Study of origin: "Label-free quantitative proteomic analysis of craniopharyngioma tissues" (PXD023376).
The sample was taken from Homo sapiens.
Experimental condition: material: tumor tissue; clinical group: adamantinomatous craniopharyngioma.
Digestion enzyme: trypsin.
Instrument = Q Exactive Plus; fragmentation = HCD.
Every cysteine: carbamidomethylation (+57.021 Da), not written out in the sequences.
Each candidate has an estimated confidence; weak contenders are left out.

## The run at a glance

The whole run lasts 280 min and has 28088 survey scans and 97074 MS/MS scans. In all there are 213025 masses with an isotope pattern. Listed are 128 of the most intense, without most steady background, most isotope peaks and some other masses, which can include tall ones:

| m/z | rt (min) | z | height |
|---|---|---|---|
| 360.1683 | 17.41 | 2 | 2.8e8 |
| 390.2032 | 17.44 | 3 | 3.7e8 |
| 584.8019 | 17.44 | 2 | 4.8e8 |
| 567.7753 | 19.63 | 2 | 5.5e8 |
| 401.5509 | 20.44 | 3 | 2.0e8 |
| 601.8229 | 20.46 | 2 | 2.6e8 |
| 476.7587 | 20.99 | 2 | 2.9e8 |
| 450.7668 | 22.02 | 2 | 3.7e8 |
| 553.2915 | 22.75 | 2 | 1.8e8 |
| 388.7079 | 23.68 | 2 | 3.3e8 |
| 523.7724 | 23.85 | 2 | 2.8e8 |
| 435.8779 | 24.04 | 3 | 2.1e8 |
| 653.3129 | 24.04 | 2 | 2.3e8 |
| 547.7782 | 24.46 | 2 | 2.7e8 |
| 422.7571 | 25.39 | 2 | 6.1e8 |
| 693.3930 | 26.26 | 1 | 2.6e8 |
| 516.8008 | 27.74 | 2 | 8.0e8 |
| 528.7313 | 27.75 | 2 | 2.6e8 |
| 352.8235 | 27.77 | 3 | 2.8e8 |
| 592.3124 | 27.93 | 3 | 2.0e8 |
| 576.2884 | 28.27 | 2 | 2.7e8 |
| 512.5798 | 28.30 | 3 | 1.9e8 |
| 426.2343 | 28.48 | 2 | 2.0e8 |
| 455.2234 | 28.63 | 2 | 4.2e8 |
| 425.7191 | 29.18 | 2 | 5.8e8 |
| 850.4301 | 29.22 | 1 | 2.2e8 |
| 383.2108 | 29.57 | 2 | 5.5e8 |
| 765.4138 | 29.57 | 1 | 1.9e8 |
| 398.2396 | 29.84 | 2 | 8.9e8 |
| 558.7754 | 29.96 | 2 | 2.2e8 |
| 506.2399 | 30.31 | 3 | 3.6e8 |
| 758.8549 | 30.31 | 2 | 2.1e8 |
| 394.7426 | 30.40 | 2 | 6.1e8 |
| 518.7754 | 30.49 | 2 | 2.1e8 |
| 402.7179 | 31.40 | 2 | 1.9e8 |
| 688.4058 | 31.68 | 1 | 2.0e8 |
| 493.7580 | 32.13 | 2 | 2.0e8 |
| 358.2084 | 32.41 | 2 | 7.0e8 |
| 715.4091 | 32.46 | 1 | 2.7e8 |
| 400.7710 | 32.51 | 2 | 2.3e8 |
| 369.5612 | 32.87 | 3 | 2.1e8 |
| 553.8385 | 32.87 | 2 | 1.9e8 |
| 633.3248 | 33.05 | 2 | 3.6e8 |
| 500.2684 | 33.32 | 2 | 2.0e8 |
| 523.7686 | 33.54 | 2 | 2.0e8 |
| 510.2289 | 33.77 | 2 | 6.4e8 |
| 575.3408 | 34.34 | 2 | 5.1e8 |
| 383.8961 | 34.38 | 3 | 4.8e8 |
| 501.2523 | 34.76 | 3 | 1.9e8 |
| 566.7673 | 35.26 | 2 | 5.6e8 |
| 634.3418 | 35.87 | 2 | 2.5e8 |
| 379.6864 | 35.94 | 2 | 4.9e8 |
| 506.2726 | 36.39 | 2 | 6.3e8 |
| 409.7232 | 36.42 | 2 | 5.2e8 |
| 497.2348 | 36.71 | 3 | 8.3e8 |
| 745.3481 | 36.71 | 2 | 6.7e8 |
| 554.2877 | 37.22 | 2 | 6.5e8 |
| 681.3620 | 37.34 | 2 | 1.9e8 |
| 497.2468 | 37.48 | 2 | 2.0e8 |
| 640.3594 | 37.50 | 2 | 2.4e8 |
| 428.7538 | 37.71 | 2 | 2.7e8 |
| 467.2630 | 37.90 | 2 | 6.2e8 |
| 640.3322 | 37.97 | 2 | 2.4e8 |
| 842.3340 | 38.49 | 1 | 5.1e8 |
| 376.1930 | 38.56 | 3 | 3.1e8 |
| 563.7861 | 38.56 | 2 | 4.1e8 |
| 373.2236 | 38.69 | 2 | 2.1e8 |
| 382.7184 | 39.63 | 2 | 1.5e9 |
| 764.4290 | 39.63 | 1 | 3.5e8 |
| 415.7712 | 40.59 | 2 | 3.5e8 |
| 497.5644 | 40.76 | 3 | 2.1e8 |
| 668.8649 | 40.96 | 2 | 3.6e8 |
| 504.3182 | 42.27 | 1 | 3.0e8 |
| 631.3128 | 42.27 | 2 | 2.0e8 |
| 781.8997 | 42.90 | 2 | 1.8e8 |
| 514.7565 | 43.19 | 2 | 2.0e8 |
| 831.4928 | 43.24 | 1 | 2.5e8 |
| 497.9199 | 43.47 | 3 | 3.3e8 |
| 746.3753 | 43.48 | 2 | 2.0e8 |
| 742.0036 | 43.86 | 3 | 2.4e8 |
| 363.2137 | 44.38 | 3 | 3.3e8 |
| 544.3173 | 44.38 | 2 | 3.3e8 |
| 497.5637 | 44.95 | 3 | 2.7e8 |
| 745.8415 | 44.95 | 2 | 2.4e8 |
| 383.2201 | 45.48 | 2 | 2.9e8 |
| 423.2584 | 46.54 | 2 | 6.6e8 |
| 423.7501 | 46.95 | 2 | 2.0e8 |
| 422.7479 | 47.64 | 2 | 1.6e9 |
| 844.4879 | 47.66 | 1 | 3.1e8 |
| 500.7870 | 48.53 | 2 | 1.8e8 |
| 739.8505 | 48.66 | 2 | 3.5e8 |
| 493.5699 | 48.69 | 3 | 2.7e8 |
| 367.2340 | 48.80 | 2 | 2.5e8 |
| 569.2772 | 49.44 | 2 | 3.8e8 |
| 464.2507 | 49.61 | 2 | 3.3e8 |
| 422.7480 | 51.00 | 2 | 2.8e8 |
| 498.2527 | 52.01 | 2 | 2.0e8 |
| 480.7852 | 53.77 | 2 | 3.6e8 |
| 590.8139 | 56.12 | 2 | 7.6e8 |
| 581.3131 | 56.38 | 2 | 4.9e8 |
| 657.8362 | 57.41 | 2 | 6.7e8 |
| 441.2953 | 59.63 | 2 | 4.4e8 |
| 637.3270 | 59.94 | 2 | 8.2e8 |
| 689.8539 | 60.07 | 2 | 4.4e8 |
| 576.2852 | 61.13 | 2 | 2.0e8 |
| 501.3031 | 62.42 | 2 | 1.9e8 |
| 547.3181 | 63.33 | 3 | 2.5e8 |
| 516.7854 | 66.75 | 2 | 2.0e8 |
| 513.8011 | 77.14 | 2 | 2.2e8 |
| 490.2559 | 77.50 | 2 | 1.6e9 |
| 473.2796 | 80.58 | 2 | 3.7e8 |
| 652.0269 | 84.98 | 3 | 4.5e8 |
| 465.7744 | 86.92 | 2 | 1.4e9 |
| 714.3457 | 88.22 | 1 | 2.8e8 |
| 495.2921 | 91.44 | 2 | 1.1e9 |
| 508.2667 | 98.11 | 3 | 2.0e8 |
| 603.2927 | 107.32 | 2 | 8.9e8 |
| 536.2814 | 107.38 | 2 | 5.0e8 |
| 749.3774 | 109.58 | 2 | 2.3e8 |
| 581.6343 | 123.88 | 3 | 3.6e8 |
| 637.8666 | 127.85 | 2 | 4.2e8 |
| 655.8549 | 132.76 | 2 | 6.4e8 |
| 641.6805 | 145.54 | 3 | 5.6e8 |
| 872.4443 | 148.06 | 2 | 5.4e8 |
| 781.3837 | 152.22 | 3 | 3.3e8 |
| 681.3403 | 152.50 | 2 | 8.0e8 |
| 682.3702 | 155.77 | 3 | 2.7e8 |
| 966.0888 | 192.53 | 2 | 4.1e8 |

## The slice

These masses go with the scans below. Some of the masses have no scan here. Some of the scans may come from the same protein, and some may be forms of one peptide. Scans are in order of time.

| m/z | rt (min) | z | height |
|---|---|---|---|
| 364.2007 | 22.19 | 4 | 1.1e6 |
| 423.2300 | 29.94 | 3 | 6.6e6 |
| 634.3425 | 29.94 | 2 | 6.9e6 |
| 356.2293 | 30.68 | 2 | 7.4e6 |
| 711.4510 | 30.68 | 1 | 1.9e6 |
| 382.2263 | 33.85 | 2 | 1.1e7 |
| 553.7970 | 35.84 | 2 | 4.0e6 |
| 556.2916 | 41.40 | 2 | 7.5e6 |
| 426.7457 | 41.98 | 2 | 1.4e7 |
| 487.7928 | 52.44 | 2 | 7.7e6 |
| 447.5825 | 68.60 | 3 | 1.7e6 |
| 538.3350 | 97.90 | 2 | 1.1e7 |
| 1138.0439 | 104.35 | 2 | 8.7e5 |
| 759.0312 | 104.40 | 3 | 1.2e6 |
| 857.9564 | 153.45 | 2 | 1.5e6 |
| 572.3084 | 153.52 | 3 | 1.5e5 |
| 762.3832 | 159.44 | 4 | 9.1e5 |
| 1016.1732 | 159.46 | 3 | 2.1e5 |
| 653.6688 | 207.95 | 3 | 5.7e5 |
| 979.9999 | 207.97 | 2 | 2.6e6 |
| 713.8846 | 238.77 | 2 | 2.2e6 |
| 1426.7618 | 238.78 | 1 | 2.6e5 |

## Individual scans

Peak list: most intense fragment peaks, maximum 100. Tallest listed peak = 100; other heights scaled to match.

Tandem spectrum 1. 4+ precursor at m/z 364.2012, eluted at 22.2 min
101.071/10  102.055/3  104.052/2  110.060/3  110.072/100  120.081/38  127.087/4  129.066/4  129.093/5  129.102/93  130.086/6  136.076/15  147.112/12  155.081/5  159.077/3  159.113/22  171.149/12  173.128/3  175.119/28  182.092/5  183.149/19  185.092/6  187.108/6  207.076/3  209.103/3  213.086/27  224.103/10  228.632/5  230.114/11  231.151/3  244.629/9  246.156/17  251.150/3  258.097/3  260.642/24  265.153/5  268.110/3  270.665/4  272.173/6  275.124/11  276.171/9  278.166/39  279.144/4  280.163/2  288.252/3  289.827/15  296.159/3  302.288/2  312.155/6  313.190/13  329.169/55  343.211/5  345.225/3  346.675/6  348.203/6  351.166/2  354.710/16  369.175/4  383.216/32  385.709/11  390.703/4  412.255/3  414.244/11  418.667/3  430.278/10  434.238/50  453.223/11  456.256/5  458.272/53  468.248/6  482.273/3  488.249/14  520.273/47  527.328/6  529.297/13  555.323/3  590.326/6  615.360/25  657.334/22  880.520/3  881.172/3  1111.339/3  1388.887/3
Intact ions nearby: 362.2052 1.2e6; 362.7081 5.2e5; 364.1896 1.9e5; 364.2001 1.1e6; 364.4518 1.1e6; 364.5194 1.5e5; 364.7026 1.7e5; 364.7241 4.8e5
Marked peaks:
* 175.12 = y1
* 246.16 = y2
* 383.22 = y3
* 520.27 = y4
* 260.64 = y4++
* 657.33 = y5
* 329.17 = y5++
* 385.71 = y6++
* 434.24 = y7++
* 289.83 = y7+++
* 276.17 = b2
* 488.25 = b4
* 244.63 = b4++
* 345.23 = a3
* 185.09 = int. PD-CO
* 209.10 = int. HA
* 213.09 = int. PD
* 251.15 = int. LH
* 275.12 = int. HH
* 312.16 = int. PDV
* 348.20 = int. PLH
* 110.07 = immonium H
* 120.08 = immonium F
Proposed peptides:
1) FKPDVPLHHHAR (99%)

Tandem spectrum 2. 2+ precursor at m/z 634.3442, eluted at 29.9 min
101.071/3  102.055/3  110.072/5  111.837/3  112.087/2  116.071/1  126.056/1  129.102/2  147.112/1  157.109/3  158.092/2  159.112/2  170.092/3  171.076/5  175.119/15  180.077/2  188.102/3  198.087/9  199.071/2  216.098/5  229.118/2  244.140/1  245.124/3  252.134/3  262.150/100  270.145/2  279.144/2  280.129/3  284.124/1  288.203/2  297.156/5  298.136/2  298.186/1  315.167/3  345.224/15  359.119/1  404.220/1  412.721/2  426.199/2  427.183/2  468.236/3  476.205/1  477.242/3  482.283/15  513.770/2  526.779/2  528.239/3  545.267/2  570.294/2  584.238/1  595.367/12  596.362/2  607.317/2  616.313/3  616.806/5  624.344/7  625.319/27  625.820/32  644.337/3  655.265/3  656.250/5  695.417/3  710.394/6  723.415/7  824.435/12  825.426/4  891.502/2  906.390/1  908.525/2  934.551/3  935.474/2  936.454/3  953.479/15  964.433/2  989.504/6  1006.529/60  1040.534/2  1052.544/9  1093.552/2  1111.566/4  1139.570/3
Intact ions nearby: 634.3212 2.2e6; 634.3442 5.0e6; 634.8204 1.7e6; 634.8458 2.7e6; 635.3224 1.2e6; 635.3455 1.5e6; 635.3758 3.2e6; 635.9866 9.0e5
Marked peaks:
* 175.12 = y1
* 262.15 = y2
* 545.27 = y5
* 644.34 = y6
* 1040.53 = y10
* 1111.57 = y11
* 624.34 = b6
* 723.42 = b7
* 891.50 = b9
* 1006.53 = b10
* 1093.55 = b11
* 157.11 = y1-H2O
* 158.09 = y1-NH3
* 244.14 = y2-H2O
* 245.12 = y2-NH3
* 528.24 = y5-NH3
* 607.32 = b6-NH3
* 989.50 = b10-NH3
* 695.42 = a7
* 625.82 = precursor-NH3++
* 229.12 = int. EV
* 284.12 = int. PAD
* 102.06 = immonium E
* 112.09 = immonium R-NH3
Proposed peptides:
1) RAGPLEVPADSR (99%)

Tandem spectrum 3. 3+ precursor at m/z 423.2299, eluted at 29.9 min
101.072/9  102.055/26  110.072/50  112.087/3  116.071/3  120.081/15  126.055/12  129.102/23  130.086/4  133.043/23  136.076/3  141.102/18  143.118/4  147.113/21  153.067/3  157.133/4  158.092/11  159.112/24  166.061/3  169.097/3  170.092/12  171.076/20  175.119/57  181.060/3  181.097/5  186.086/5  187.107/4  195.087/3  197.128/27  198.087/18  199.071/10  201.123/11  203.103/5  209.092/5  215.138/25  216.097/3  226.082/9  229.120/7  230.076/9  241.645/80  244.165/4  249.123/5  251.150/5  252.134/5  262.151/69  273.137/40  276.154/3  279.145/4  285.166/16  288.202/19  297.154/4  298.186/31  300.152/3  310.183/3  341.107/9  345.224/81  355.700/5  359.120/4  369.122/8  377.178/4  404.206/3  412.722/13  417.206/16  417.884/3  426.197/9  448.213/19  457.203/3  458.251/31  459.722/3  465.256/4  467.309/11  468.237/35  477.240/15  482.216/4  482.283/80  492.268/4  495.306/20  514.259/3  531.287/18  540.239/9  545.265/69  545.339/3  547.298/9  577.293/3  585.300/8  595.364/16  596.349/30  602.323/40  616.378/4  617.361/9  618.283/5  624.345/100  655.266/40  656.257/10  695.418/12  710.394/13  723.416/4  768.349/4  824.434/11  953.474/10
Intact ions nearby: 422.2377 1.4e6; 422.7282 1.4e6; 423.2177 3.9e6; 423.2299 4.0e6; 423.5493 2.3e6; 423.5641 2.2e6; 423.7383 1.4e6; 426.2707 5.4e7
The same neutral mass as scan 2, at another charge and at about the same time. Recurring here: that scan's b6, b7, y1, y2 and y5.
Marked peaks:
* 175.12 = y1
* 262.15 = y2
* 377.18 = y3
* 448.21 = y4
* 545.27 = y5
* 273.14 = y5++
* 285.17 = b3
* 495.31 = b5
* 624.35 = b6
* 723.42 = b7
* 158.09 = y1-NH3
* 216.10 = y4-NH3++
* 467.31 = a5
* 596.35 = a6
* 695.42 = a7
* 102.06 = immonium E
* 112.09 = immonium R-NH3
Proposed peptides:
1) RAGPLEVPADSR (99%)

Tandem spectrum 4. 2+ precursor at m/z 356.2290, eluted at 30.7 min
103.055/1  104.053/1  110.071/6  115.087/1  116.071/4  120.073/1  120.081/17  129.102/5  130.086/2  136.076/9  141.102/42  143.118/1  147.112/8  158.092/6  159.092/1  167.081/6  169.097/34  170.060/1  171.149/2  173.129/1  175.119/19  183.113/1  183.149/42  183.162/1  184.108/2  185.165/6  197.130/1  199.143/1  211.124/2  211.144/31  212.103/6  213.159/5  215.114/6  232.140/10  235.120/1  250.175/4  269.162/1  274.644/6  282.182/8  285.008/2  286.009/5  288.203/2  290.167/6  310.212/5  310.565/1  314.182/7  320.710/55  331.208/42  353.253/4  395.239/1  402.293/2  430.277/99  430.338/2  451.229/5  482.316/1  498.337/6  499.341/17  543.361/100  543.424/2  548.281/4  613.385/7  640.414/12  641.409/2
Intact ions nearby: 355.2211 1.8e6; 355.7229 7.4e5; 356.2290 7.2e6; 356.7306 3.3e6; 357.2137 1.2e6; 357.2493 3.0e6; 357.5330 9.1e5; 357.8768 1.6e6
Marked peaks:
* 175.12 = y1
* 232.14 = y2
* 331.21 = y3
* 430.28 = y4
* 543.36 = y5
* 640.41 = y6
* 320.71 = y6++
* 169.10 = b2
* 282.18 = b3
* 158.09 = y1-NH3
* 215.11 = y2-NH3
* 314.18 = y3-NH3
* 141.10 = a2
* 171.15 = int. VV-CO
* 183.15 = int. PL-CO
* 185.17 = int. LV-CO
* 199.14 = int. VV
* 211.14 = int. PL
* 213.16 = int. LV
* 310.21 = int. PLV
Proposed peptides:
1) APLVVGR (99%)

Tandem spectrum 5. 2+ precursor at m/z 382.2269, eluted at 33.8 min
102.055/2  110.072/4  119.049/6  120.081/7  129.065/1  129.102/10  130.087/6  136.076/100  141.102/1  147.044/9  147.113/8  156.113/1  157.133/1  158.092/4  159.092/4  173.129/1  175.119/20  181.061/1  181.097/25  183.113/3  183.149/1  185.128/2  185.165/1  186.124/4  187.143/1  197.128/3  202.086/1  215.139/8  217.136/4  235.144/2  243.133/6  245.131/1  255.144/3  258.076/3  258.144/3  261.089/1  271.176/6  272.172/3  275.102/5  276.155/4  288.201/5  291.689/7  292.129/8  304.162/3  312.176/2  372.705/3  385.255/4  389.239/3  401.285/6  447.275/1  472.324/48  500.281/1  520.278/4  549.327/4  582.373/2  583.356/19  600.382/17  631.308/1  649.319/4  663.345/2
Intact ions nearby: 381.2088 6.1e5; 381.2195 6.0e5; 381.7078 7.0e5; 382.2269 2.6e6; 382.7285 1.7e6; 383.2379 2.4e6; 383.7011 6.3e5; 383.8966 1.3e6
Marked peaks:
* 175.12 = y1
* 288.20 = y2
* 401.29 = y3
* 472.32 = y4
* 600.38 = y6
* 292.13 = b3
* 158.09 = y1-NH3
* 271.18 = y2-NH3
* 583.36 = y6-NH3
* 129.07 = int. GA
* 157.13 = int. AL-CO
* 185.13 = int. AL
* 136.08 = immonium Y
Proposed peptides:
1) YGAALLR (50%)
2) YGAALIR (50%)

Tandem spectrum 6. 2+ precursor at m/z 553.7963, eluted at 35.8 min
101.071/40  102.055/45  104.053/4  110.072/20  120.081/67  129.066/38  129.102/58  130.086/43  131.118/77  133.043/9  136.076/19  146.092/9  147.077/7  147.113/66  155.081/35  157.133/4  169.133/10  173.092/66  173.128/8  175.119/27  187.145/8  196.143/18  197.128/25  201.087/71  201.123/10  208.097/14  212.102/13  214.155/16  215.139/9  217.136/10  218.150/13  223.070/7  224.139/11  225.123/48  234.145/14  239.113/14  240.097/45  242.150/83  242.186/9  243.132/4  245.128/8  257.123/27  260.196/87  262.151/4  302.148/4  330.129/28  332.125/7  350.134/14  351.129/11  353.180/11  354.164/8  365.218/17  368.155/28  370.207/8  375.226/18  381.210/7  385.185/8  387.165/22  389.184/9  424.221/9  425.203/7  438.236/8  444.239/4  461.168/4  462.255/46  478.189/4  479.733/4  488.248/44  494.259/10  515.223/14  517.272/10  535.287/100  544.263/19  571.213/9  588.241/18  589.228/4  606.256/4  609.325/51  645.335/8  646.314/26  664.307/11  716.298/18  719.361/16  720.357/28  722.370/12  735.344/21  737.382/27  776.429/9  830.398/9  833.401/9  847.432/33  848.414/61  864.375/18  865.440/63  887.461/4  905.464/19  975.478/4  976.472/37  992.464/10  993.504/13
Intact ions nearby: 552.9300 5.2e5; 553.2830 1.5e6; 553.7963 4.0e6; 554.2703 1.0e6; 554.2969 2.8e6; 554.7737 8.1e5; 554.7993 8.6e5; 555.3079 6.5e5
Marked peaks:
* 147.11 = y1
* 260.20 = y2
* 375.23 = y3
* 462.26 = y4
* 609.33 = y5
* 737.38 = y6
* 865.44 = y7
* 993.50 = y8
* 242.15 = b2
* 370.21 = b3
* 645.34 = b5
* 129.10 = y1-H2O
* 130.09 = y1-NH3
* 242.19 = y2-H2O
* 720.36 = y6-NH3
* 847.43 = y7-H2O
* 848.41 = y7-NH3
* 424.22 = y7-H2O++
* 976.47 = y8-NH3
* 488.25 = y8-H2O++
* 224.14 = b2-H2O
* 225.12 = b2-NH3
* 353.18 = b3-NH3
* 214.16 = a2
* 257.12 = int. QQ
* 332.13 = int. FSD-H2O
* 350.13 = int. FSD
* 385.19 = int. QQQ
* 101.07 = immonium Q
* 120.08 = immonium F
Proposed peptides:
1) IQQQFSDLK (99%)

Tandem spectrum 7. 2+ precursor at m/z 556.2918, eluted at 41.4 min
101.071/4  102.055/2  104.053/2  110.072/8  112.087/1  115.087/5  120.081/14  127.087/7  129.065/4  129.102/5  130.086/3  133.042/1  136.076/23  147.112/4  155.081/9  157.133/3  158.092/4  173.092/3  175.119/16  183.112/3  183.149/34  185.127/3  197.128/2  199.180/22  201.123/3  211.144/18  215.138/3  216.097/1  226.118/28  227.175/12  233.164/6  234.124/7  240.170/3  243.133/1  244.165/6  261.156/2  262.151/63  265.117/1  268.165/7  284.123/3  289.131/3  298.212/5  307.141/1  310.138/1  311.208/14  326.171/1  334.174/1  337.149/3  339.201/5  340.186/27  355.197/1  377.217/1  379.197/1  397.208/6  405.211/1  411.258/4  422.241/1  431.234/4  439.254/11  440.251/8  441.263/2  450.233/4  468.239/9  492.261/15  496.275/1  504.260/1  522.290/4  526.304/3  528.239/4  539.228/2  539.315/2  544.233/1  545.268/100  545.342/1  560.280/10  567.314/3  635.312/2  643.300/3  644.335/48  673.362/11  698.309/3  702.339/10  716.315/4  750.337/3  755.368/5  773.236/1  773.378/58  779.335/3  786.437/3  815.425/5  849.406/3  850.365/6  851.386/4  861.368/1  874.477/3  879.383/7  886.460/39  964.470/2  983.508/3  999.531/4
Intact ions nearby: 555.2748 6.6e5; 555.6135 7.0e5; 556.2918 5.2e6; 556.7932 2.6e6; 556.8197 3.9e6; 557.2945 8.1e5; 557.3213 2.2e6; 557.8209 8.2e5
Relative to scan 3, the neutral mass is about 156.10 Da lighter. Recurring here: scan 3's y1, y2 and y5. Moved by the same mass: scan 3's b3 to 129.07 (b2 here), b5 to 339.20 (b4 here), b6 to 468.24 (b5 here), b7 to 567.31 (b6 here).
Marked peaks:
* 175.12 = y1
* 262.15 = y2
* 545.27 = y5
* 644.34 = y6
* 773.38 = y7
* 886.46 = y8
* 983.51 = y9
* 492.26 = y9++
* 129.07 = b2
* 226.12 = b3
* 339.20 = b4
* 468.24 = b5
* 567.31 = b6
* 158.09 = y1-NH3
* 528.24 = y5-NH3
* 755.37 = y7-H2O
* 450.23 = b5-H2O
* 101.07 = a2
* 311.21 = a4
* 440.25 = a5
* 539.32 = a6
* 127.09 = int. GP-CO
* 155.08 = int. GP
* 183.15 = int. PL-CO
* 197.13 = int. VP
* 211.14 = int. PL
* 215.14 = int. LE-CO
* 243.13 = int. LE
* 268.17 = int. GPL
* 284.12 = int. PAD
* 326.17 = int. EVP
* 340.19 = int. PLE
* 397.21 = int. GPLE
* 439.25 = int. PLEV
* 102.06 = immonium E
* 112.09 = immonium R-NH3
Proposed peptides:
1) AGPLEVPADSR (99%)

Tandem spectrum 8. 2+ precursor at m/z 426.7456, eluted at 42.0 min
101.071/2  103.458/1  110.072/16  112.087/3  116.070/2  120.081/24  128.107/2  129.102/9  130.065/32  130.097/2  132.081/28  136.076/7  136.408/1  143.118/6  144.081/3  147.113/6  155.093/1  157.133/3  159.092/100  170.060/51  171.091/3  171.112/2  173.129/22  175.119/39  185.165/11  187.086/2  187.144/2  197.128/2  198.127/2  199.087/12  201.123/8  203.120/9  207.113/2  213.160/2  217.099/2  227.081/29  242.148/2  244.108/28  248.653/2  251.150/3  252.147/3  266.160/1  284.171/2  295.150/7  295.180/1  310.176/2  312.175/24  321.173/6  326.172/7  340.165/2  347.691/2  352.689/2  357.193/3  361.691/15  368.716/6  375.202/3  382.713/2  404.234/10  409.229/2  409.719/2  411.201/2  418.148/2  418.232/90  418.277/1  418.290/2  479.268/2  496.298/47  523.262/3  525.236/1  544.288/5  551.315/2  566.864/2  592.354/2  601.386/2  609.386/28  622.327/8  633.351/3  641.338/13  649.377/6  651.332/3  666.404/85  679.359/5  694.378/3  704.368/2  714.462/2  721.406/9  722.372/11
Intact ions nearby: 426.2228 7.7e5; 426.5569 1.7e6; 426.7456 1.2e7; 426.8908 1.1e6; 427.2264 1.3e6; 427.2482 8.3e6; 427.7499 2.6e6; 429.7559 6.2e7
Marked peaks:
* 175.12 = y1
* 312.18 = y2
* 496.30 = y4
* 248.65 = y4++
* 609.39 = y5
* 666.40 = y6
* 244.11 = b2
* 357.19 = b3
* 295.15 = y2-NH3
* 479.27 = y4-NH3
* 592.35 = y5-NH3
* 649.38 = y6-NH3
* 418.23 = precursor-NH3++
* 143.12 = int. GL-CO
* 171.11 = int. GL
* 242.15 = int. GLA
* 251.15 = int. LH
* 110.07 = immonium H
* 112.09 = immonium R-NH3
* 159.09 = immonium W
Proposed peptides:
1) WGLALHR (99%)

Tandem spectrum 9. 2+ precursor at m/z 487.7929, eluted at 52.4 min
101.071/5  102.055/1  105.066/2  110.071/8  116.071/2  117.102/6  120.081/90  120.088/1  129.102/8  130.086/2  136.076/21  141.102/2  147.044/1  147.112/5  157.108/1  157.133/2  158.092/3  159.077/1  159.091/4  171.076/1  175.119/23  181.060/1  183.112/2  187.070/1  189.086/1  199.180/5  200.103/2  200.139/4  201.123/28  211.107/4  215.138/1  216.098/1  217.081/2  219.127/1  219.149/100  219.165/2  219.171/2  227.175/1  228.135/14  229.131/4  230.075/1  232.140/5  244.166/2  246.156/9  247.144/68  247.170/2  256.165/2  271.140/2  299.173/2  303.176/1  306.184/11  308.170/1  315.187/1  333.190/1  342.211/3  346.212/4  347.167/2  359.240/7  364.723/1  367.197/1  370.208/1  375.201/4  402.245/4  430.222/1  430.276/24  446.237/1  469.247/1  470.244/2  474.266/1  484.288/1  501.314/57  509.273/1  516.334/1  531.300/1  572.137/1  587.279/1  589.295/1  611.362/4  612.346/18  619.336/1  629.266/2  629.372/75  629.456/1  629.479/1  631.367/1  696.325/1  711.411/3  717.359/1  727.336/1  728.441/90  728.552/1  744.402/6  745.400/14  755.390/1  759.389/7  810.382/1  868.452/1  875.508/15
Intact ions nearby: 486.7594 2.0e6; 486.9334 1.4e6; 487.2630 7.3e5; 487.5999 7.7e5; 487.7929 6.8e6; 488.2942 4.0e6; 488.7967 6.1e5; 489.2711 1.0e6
Marked peaks:
* 175.12 = y1
* 246.16 = y2
* 359.24 = y3
* 430.28 = y4
* 501.31 = y5
* 629.37 = y6
* 315.19 = y6++
* 728.44 = y7
* 364.72 = y7++
* 875.51 = y8
* 247.14 = b2
* 346.21 = b3
* 474.27 = b4
* 157.11 = y1-H2O
* 158.09 = y1-NH3
* 342.21 = y3-NH3
* 484.29 = y5-NH3
* 612.35 = y6-NH3
* 229.13 = b2-H2O
* 711.41 = b7-H2O
* 219.15 = a2
* 200.10 = int. QA
* 200.14 = int. VQ-CO
* 228.14 = int. VQ
* 256.17 = int. AAL
* 271.14 = int. QAA
* 299.17 = int. VQA
* 370.21 = int. VQAA
* 375.20 = int. FVQ
* 446.24 = int. FVQA
* 101.07 = immonium Q
* 120.08 = immonium F
Proposed peptides:
1) VFVQAALAR (99%)

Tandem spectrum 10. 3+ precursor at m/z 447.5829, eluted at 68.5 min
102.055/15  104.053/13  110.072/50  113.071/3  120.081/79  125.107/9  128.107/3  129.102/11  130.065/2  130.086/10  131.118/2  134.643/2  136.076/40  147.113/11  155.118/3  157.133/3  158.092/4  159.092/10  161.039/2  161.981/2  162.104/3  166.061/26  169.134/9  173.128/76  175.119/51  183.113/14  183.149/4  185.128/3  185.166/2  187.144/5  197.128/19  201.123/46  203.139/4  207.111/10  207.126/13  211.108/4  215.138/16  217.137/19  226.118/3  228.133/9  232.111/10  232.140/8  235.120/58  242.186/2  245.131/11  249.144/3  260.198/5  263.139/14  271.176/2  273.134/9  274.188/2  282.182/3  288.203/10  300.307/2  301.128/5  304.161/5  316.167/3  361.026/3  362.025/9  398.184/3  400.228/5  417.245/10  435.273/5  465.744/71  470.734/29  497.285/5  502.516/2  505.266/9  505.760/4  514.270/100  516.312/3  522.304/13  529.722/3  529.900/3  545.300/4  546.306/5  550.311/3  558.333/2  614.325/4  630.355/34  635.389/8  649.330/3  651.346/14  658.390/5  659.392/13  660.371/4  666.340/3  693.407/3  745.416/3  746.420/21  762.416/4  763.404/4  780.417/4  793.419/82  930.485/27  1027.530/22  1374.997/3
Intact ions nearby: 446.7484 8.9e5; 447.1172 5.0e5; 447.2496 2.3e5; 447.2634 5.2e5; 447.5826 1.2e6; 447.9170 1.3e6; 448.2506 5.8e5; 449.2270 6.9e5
Marked peaks:
* 175.12 = y1
* 304.16 = y2
* 417.25 = y3
* 516.31 = y4
* 630.36 = y5
* 793.42 = y6
* 930.49 = y7
* 465.74 = y7++
* 1027.53 = y8
* 514.27 = y8++
* 614.33 = y10++
* 201.12 = b2
* 158.09 = y1-NH3
* 505.27 = y8-H2O++
* 505.76 = y8-NH3++
* 183.11 = b2-H2O
* 173.13 = a2
* 207.13 = int. PH-CO
* 235.12 = int. PH
* 273.13 = int. HY-CO
* 301.13 = int. HY
* 398.18 = int. PHY
* 102.06 = immonium E
* 110.07 = immonium H
* 136.08 = immonium Y
Proposed peptides:
1) LSLPHYNVIER (99%)

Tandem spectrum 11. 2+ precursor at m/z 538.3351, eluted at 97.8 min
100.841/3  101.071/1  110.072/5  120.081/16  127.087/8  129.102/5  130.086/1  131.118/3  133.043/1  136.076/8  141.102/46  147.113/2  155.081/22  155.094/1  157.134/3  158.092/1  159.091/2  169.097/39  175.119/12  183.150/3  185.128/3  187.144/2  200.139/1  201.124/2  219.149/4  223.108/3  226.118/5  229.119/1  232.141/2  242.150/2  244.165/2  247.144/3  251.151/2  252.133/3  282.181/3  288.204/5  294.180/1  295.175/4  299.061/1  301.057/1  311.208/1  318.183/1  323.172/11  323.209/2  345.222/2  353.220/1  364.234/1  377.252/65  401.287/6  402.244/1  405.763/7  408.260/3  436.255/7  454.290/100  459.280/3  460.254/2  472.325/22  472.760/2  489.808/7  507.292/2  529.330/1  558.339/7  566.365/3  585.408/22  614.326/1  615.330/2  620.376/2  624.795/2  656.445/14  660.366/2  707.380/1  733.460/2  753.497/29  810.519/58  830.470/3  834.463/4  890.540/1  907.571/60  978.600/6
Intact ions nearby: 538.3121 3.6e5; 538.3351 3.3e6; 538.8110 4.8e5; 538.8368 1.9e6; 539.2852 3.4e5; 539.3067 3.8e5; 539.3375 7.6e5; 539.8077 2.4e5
Marked peaks:
* 175.12 = y1
* 288.20 = y2
* 401.29 = y3
* 472.33 = y4
* 585.41 = y5
* 656.45 = y6
* 753.50 = y7
* 377.25 = y7++
* 810.52 = y8
* 405.76 = y8++
* 907.57 = y9
* 454.29 = y9++
* 978.60 = y10
* 489.81 = y10++
* 169.10 = b2
* 323.17 = b4
* 158.09 = y1-NH3
* 890.54 = y9-NH3
* 141.10 = a2
* 295.18 = a4
* 529.33 = precursor-H2O++
* 127.09 = int. PG-CO
* 155.08 = int. PG
* 157.13 = int. AL-CO
* 185.13 = int. AL
* 226.12 = int. APG
* 252.13 = int. PGP
* 282.18 = int. PAL
* 353.22 = int. PALA
* 436.26 = int. PGPAL
* 507.29 = int. PGPALA
Proposed peptides:
1) PAPGPALALLR (99%)

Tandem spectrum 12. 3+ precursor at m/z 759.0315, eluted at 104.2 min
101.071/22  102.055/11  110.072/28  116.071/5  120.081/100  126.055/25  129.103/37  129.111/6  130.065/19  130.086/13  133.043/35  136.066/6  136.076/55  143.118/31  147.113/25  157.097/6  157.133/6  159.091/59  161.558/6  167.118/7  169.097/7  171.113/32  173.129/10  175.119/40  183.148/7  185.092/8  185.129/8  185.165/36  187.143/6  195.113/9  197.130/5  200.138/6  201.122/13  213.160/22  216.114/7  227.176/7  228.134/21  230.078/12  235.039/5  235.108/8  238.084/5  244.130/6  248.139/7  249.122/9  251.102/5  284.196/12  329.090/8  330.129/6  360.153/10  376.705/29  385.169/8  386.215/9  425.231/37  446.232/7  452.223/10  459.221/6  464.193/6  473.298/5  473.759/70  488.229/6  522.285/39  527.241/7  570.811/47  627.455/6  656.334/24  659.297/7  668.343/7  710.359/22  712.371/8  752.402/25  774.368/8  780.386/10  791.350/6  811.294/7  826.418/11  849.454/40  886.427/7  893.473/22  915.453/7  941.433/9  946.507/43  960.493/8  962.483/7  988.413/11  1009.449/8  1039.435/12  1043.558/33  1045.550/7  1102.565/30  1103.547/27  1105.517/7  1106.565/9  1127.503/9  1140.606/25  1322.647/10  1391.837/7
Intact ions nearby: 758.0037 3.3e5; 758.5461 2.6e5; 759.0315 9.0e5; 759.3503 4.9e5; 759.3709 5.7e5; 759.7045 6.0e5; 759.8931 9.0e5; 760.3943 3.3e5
Marked peaks:
* 175.12 = y1
* 752.40 = y8
* 376.71 = y8++
* 849.45 = y9
* 425.23 = y9++
* 946.51 = y10
* 473.76 = y10++
* 1043.56 = y11
* 522.29 = y11++
* 1140.61 = y12
* 570.81 = y12++
* 329.09 = b3-H2O
* 102.06 = a1
* 385.17 = int. PADT
* 120.08 = immonium F
* 129.11 = immonium R
* 133.04 = immonium C(cam)
Proposed peptides:
1) EGCPADTSVAFPPPPPPSPGAAR (90%)

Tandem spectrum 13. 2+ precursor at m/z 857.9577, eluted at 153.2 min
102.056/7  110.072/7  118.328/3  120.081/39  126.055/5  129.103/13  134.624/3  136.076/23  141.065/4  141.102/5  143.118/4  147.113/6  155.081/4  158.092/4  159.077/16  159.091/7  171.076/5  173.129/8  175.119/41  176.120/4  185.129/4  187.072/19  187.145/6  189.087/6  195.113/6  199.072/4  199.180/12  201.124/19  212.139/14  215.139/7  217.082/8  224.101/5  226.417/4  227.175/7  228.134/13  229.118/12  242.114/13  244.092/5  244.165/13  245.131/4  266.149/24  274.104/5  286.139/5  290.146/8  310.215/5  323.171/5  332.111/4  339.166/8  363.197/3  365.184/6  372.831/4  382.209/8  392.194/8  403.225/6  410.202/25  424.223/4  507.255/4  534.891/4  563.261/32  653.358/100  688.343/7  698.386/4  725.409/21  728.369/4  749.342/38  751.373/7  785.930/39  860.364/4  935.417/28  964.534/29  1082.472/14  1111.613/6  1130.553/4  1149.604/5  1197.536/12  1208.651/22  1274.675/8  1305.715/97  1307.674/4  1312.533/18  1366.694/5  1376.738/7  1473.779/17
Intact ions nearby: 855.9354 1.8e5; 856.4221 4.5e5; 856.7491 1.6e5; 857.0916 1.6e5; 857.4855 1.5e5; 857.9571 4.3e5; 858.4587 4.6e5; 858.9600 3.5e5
Marked peaks:
* 175.12 = y1
* 725.41 = y6
* 964.53 = y9
* 1111.61 = y10
* 1208.65 = y11
* 1305.72 = y12
* 653.36 = y12++
* 1376.74 = y13
* 1473.78 = y14
* 785.93 = y15++
* 242.11 = b3
* 339.17 = b4
* 410.20 = b5
* 507.26 = b6
* 751.37 = b8
* 158.09 = y1-NH3
* 224.10 = b3-H2O
* 392.19 = b5-H2O
* 382.21 = a5
* 155.08 = int. GP
* 195.11 = int. PP
* 266.15 = int. PPA
* 323.17 = int. GPPA
* 120.08 = immonium F
* 159.09 = immonium W
Proposed peptides:
1) SGPPAPPFPAAPGPWLR (99%)

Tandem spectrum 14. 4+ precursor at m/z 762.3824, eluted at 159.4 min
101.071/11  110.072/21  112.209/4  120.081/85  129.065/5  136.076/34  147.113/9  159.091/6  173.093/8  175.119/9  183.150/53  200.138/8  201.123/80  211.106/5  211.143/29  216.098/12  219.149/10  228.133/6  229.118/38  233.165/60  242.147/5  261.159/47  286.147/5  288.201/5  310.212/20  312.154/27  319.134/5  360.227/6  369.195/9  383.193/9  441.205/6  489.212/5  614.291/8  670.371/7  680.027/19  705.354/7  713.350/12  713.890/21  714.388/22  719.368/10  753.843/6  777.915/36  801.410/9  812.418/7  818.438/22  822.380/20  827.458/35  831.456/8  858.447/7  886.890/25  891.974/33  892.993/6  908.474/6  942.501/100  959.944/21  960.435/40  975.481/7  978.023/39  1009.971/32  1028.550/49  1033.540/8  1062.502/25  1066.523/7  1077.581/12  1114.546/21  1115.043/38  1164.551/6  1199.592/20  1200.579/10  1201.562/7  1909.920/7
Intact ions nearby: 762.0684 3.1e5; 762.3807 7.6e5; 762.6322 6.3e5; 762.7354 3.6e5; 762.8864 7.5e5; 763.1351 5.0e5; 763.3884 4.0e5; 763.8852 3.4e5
Marked peaks:
* 175.12 = y1
* 369.20 = y3
* 713.35 = y6
* 812.42 = y7
* 975.48 = y8
* 1062.50 = y9
* 822.38 = y14++
* 960.44 = y16++
* 1009.97 = y17++
* 1066.52 = y18++
* 1115.04 = y19++
* 261.16 = b2
* 360.23 = b3
* 719.37 = b7
* 818.44 = b8
* 801.41 = b8-NH3
* 233.17 = a2
* 310.21 = int. VPI
* 101.07 = immonium Q
* 110.07 = immonium H
* 120.08 = immonium F
* 136.08 = immonium Y
Proposed peptides:
1) IFVGSSQVPIVFEN[+0.9840]TDLHSYVVMNHGR (90%)

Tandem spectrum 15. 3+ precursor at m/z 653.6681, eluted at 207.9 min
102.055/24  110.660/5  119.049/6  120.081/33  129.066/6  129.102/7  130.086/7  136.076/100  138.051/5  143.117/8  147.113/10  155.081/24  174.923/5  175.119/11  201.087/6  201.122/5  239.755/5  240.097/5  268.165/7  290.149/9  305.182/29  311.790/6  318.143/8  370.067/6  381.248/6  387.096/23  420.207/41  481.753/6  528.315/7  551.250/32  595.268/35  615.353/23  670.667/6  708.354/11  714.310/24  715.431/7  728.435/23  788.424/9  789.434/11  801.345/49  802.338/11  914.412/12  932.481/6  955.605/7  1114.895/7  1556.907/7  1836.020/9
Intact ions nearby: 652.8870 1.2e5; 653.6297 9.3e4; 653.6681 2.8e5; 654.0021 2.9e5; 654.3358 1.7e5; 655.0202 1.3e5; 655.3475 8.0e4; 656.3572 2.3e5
Marked peaks:
* 147.11 = y1
* 305.18 = y3
* 420.21 = y4
* 551.25 = y5
* 714.31 = y6
* 801.35 = y7
* 615.35 = b6
* 728.44 = b7
* 129.10 = y1-H2O
* 130.09 = y1-NH3
* 155.08 = int. PG
* 201.12 = int. LS
* 268.17 = int. PGI
* 318.14 = int. PGY
* 381.25 = int. PGII
* 528.32 = int. PGIIF
* 120.08 = immonium F
* 136.08 = immonium Y
Proposed peptides:
1) SPGIIFIPGYLSYMN[+0.9840]GTK (99%)

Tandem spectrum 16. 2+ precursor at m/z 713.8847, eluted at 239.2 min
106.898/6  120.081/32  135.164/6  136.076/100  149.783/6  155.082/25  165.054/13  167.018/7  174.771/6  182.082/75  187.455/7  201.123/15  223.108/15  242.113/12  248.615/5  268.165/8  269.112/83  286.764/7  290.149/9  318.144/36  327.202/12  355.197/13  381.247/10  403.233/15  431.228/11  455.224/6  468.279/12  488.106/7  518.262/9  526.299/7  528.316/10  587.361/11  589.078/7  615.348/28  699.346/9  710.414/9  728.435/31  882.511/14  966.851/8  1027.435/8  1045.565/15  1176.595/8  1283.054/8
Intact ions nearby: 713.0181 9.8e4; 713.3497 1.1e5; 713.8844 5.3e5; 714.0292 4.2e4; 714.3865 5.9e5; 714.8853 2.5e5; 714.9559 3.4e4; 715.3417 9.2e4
Compared with scan 15, this peptide measures about 532.23 Da lighter. Recurring here: that scan's b6 and b7. Shifted by that mass: that scan's y6 to 182.08 (y1 here), y7 to 269.11 (y2 here).
Marked peaks:
* 182.08 = y1
* 269.11 = y2
* 699.35 = y6
* 242.11 = b3
* 355.20 = b4
* 468.28 = b5
* 615.35 = b6
* 728.44 = b7
* 882.51 = b9
* 1045.57 = b10
* 710.41 = b7-H2O
* 327.20 = a4
* 155.08 = int. PG
* 201.12 = int. LS
* 268.17 = int. PGI
* 318.14 = int. PGY
* 381.25 = int. PGII
* 431.23 = int. IPGY
* 518.26 = int. PGYLS
* 528.32 = int. PGIIF
* 120.08 = immonium F
* 136.08 = immonium Y
Proposed peptides:
1) SPGIIFIPGYLSY (99%)

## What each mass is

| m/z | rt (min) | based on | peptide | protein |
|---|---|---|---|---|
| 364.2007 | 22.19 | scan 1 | FKPDVPLHHHAR | VPS13A |
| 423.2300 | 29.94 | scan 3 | RAGPLEVPADSR | TGFBR3L |
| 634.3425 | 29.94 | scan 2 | RAGPLEVPADSR | TGFBR3L |
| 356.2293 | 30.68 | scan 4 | APLVVGR | FAM20B |
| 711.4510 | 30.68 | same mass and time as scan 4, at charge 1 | APLVVGR | FAM20B |
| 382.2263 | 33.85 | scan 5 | YGAALLR (I or L uncertain) | ARMC5 (or a close relative) |
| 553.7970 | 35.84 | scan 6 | IQQQFSDLK | PRPF6 |
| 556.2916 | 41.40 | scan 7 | AGPLEVPADSR | TGFBR3L |
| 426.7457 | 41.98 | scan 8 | WGLALHR | TGFBR3L |
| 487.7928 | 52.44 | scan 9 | VFVQAALAR | TGFBR3L |
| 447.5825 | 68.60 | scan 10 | LSLPHYNVIER | B3GALNT1 |
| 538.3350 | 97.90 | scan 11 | PAPGPALALLR | TGFBR3L |
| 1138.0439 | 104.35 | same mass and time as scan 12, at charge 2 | EGCPADTSVAFPPPPPPSPGAAR | TGFBR3L |
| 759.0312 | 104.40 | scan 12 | EGCPADTSVAFPPPPPPSPGAAR | TGFBR3L |
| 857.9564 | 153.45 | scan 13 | SGPPAPPFPAAPGPWLR | TGFBR3L |
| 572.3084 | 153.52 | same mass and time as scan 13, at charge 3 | SGPPAPPFPAAPGPWLR | TGFBR3L |
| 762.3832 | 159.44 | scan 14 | IFVGSSQVPIVFEN[+0.9840]TDLHSYVVMNHGR | NID1 |
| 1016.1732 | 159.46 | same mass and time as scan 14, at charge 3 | IFVGSSQVPIVFEN[+0.9840]TDLHSYVVMNHGR | NID1 |
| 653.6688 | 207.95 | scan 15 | SPGIIFIPGYLSYMN[+0.9840]GTK | ABHD10 |
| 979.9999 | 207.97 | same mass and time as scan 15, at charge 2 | SPGIIFIPGYLSYMN[+0.9840]GTK | ABHD10 |
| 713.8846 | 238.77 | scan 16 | SPGIIFIPGYLSY | ABHD10 |
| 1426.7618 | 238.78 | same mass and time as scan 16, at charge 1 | SPGIIFIPGYLSY | ABHD10 |

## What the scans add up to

- Scans 2, 3, 7, 8, 9, 11, 12 and 13: 7 peptides of Transforming growth factor-beta receptor type 3-like protein (TGFBR3L, H3BV60). These scans cover residues 19-35, 53-73, 78-84 and 93-126 of its 292 residues.
- Scans 15 and 16: 2 peptides of Palmitoyl-protein thioesterase ABHD10, mitochondrial (ABHD10, Q9NUJ1). These scans cover residues 75-92 of its 306 residues.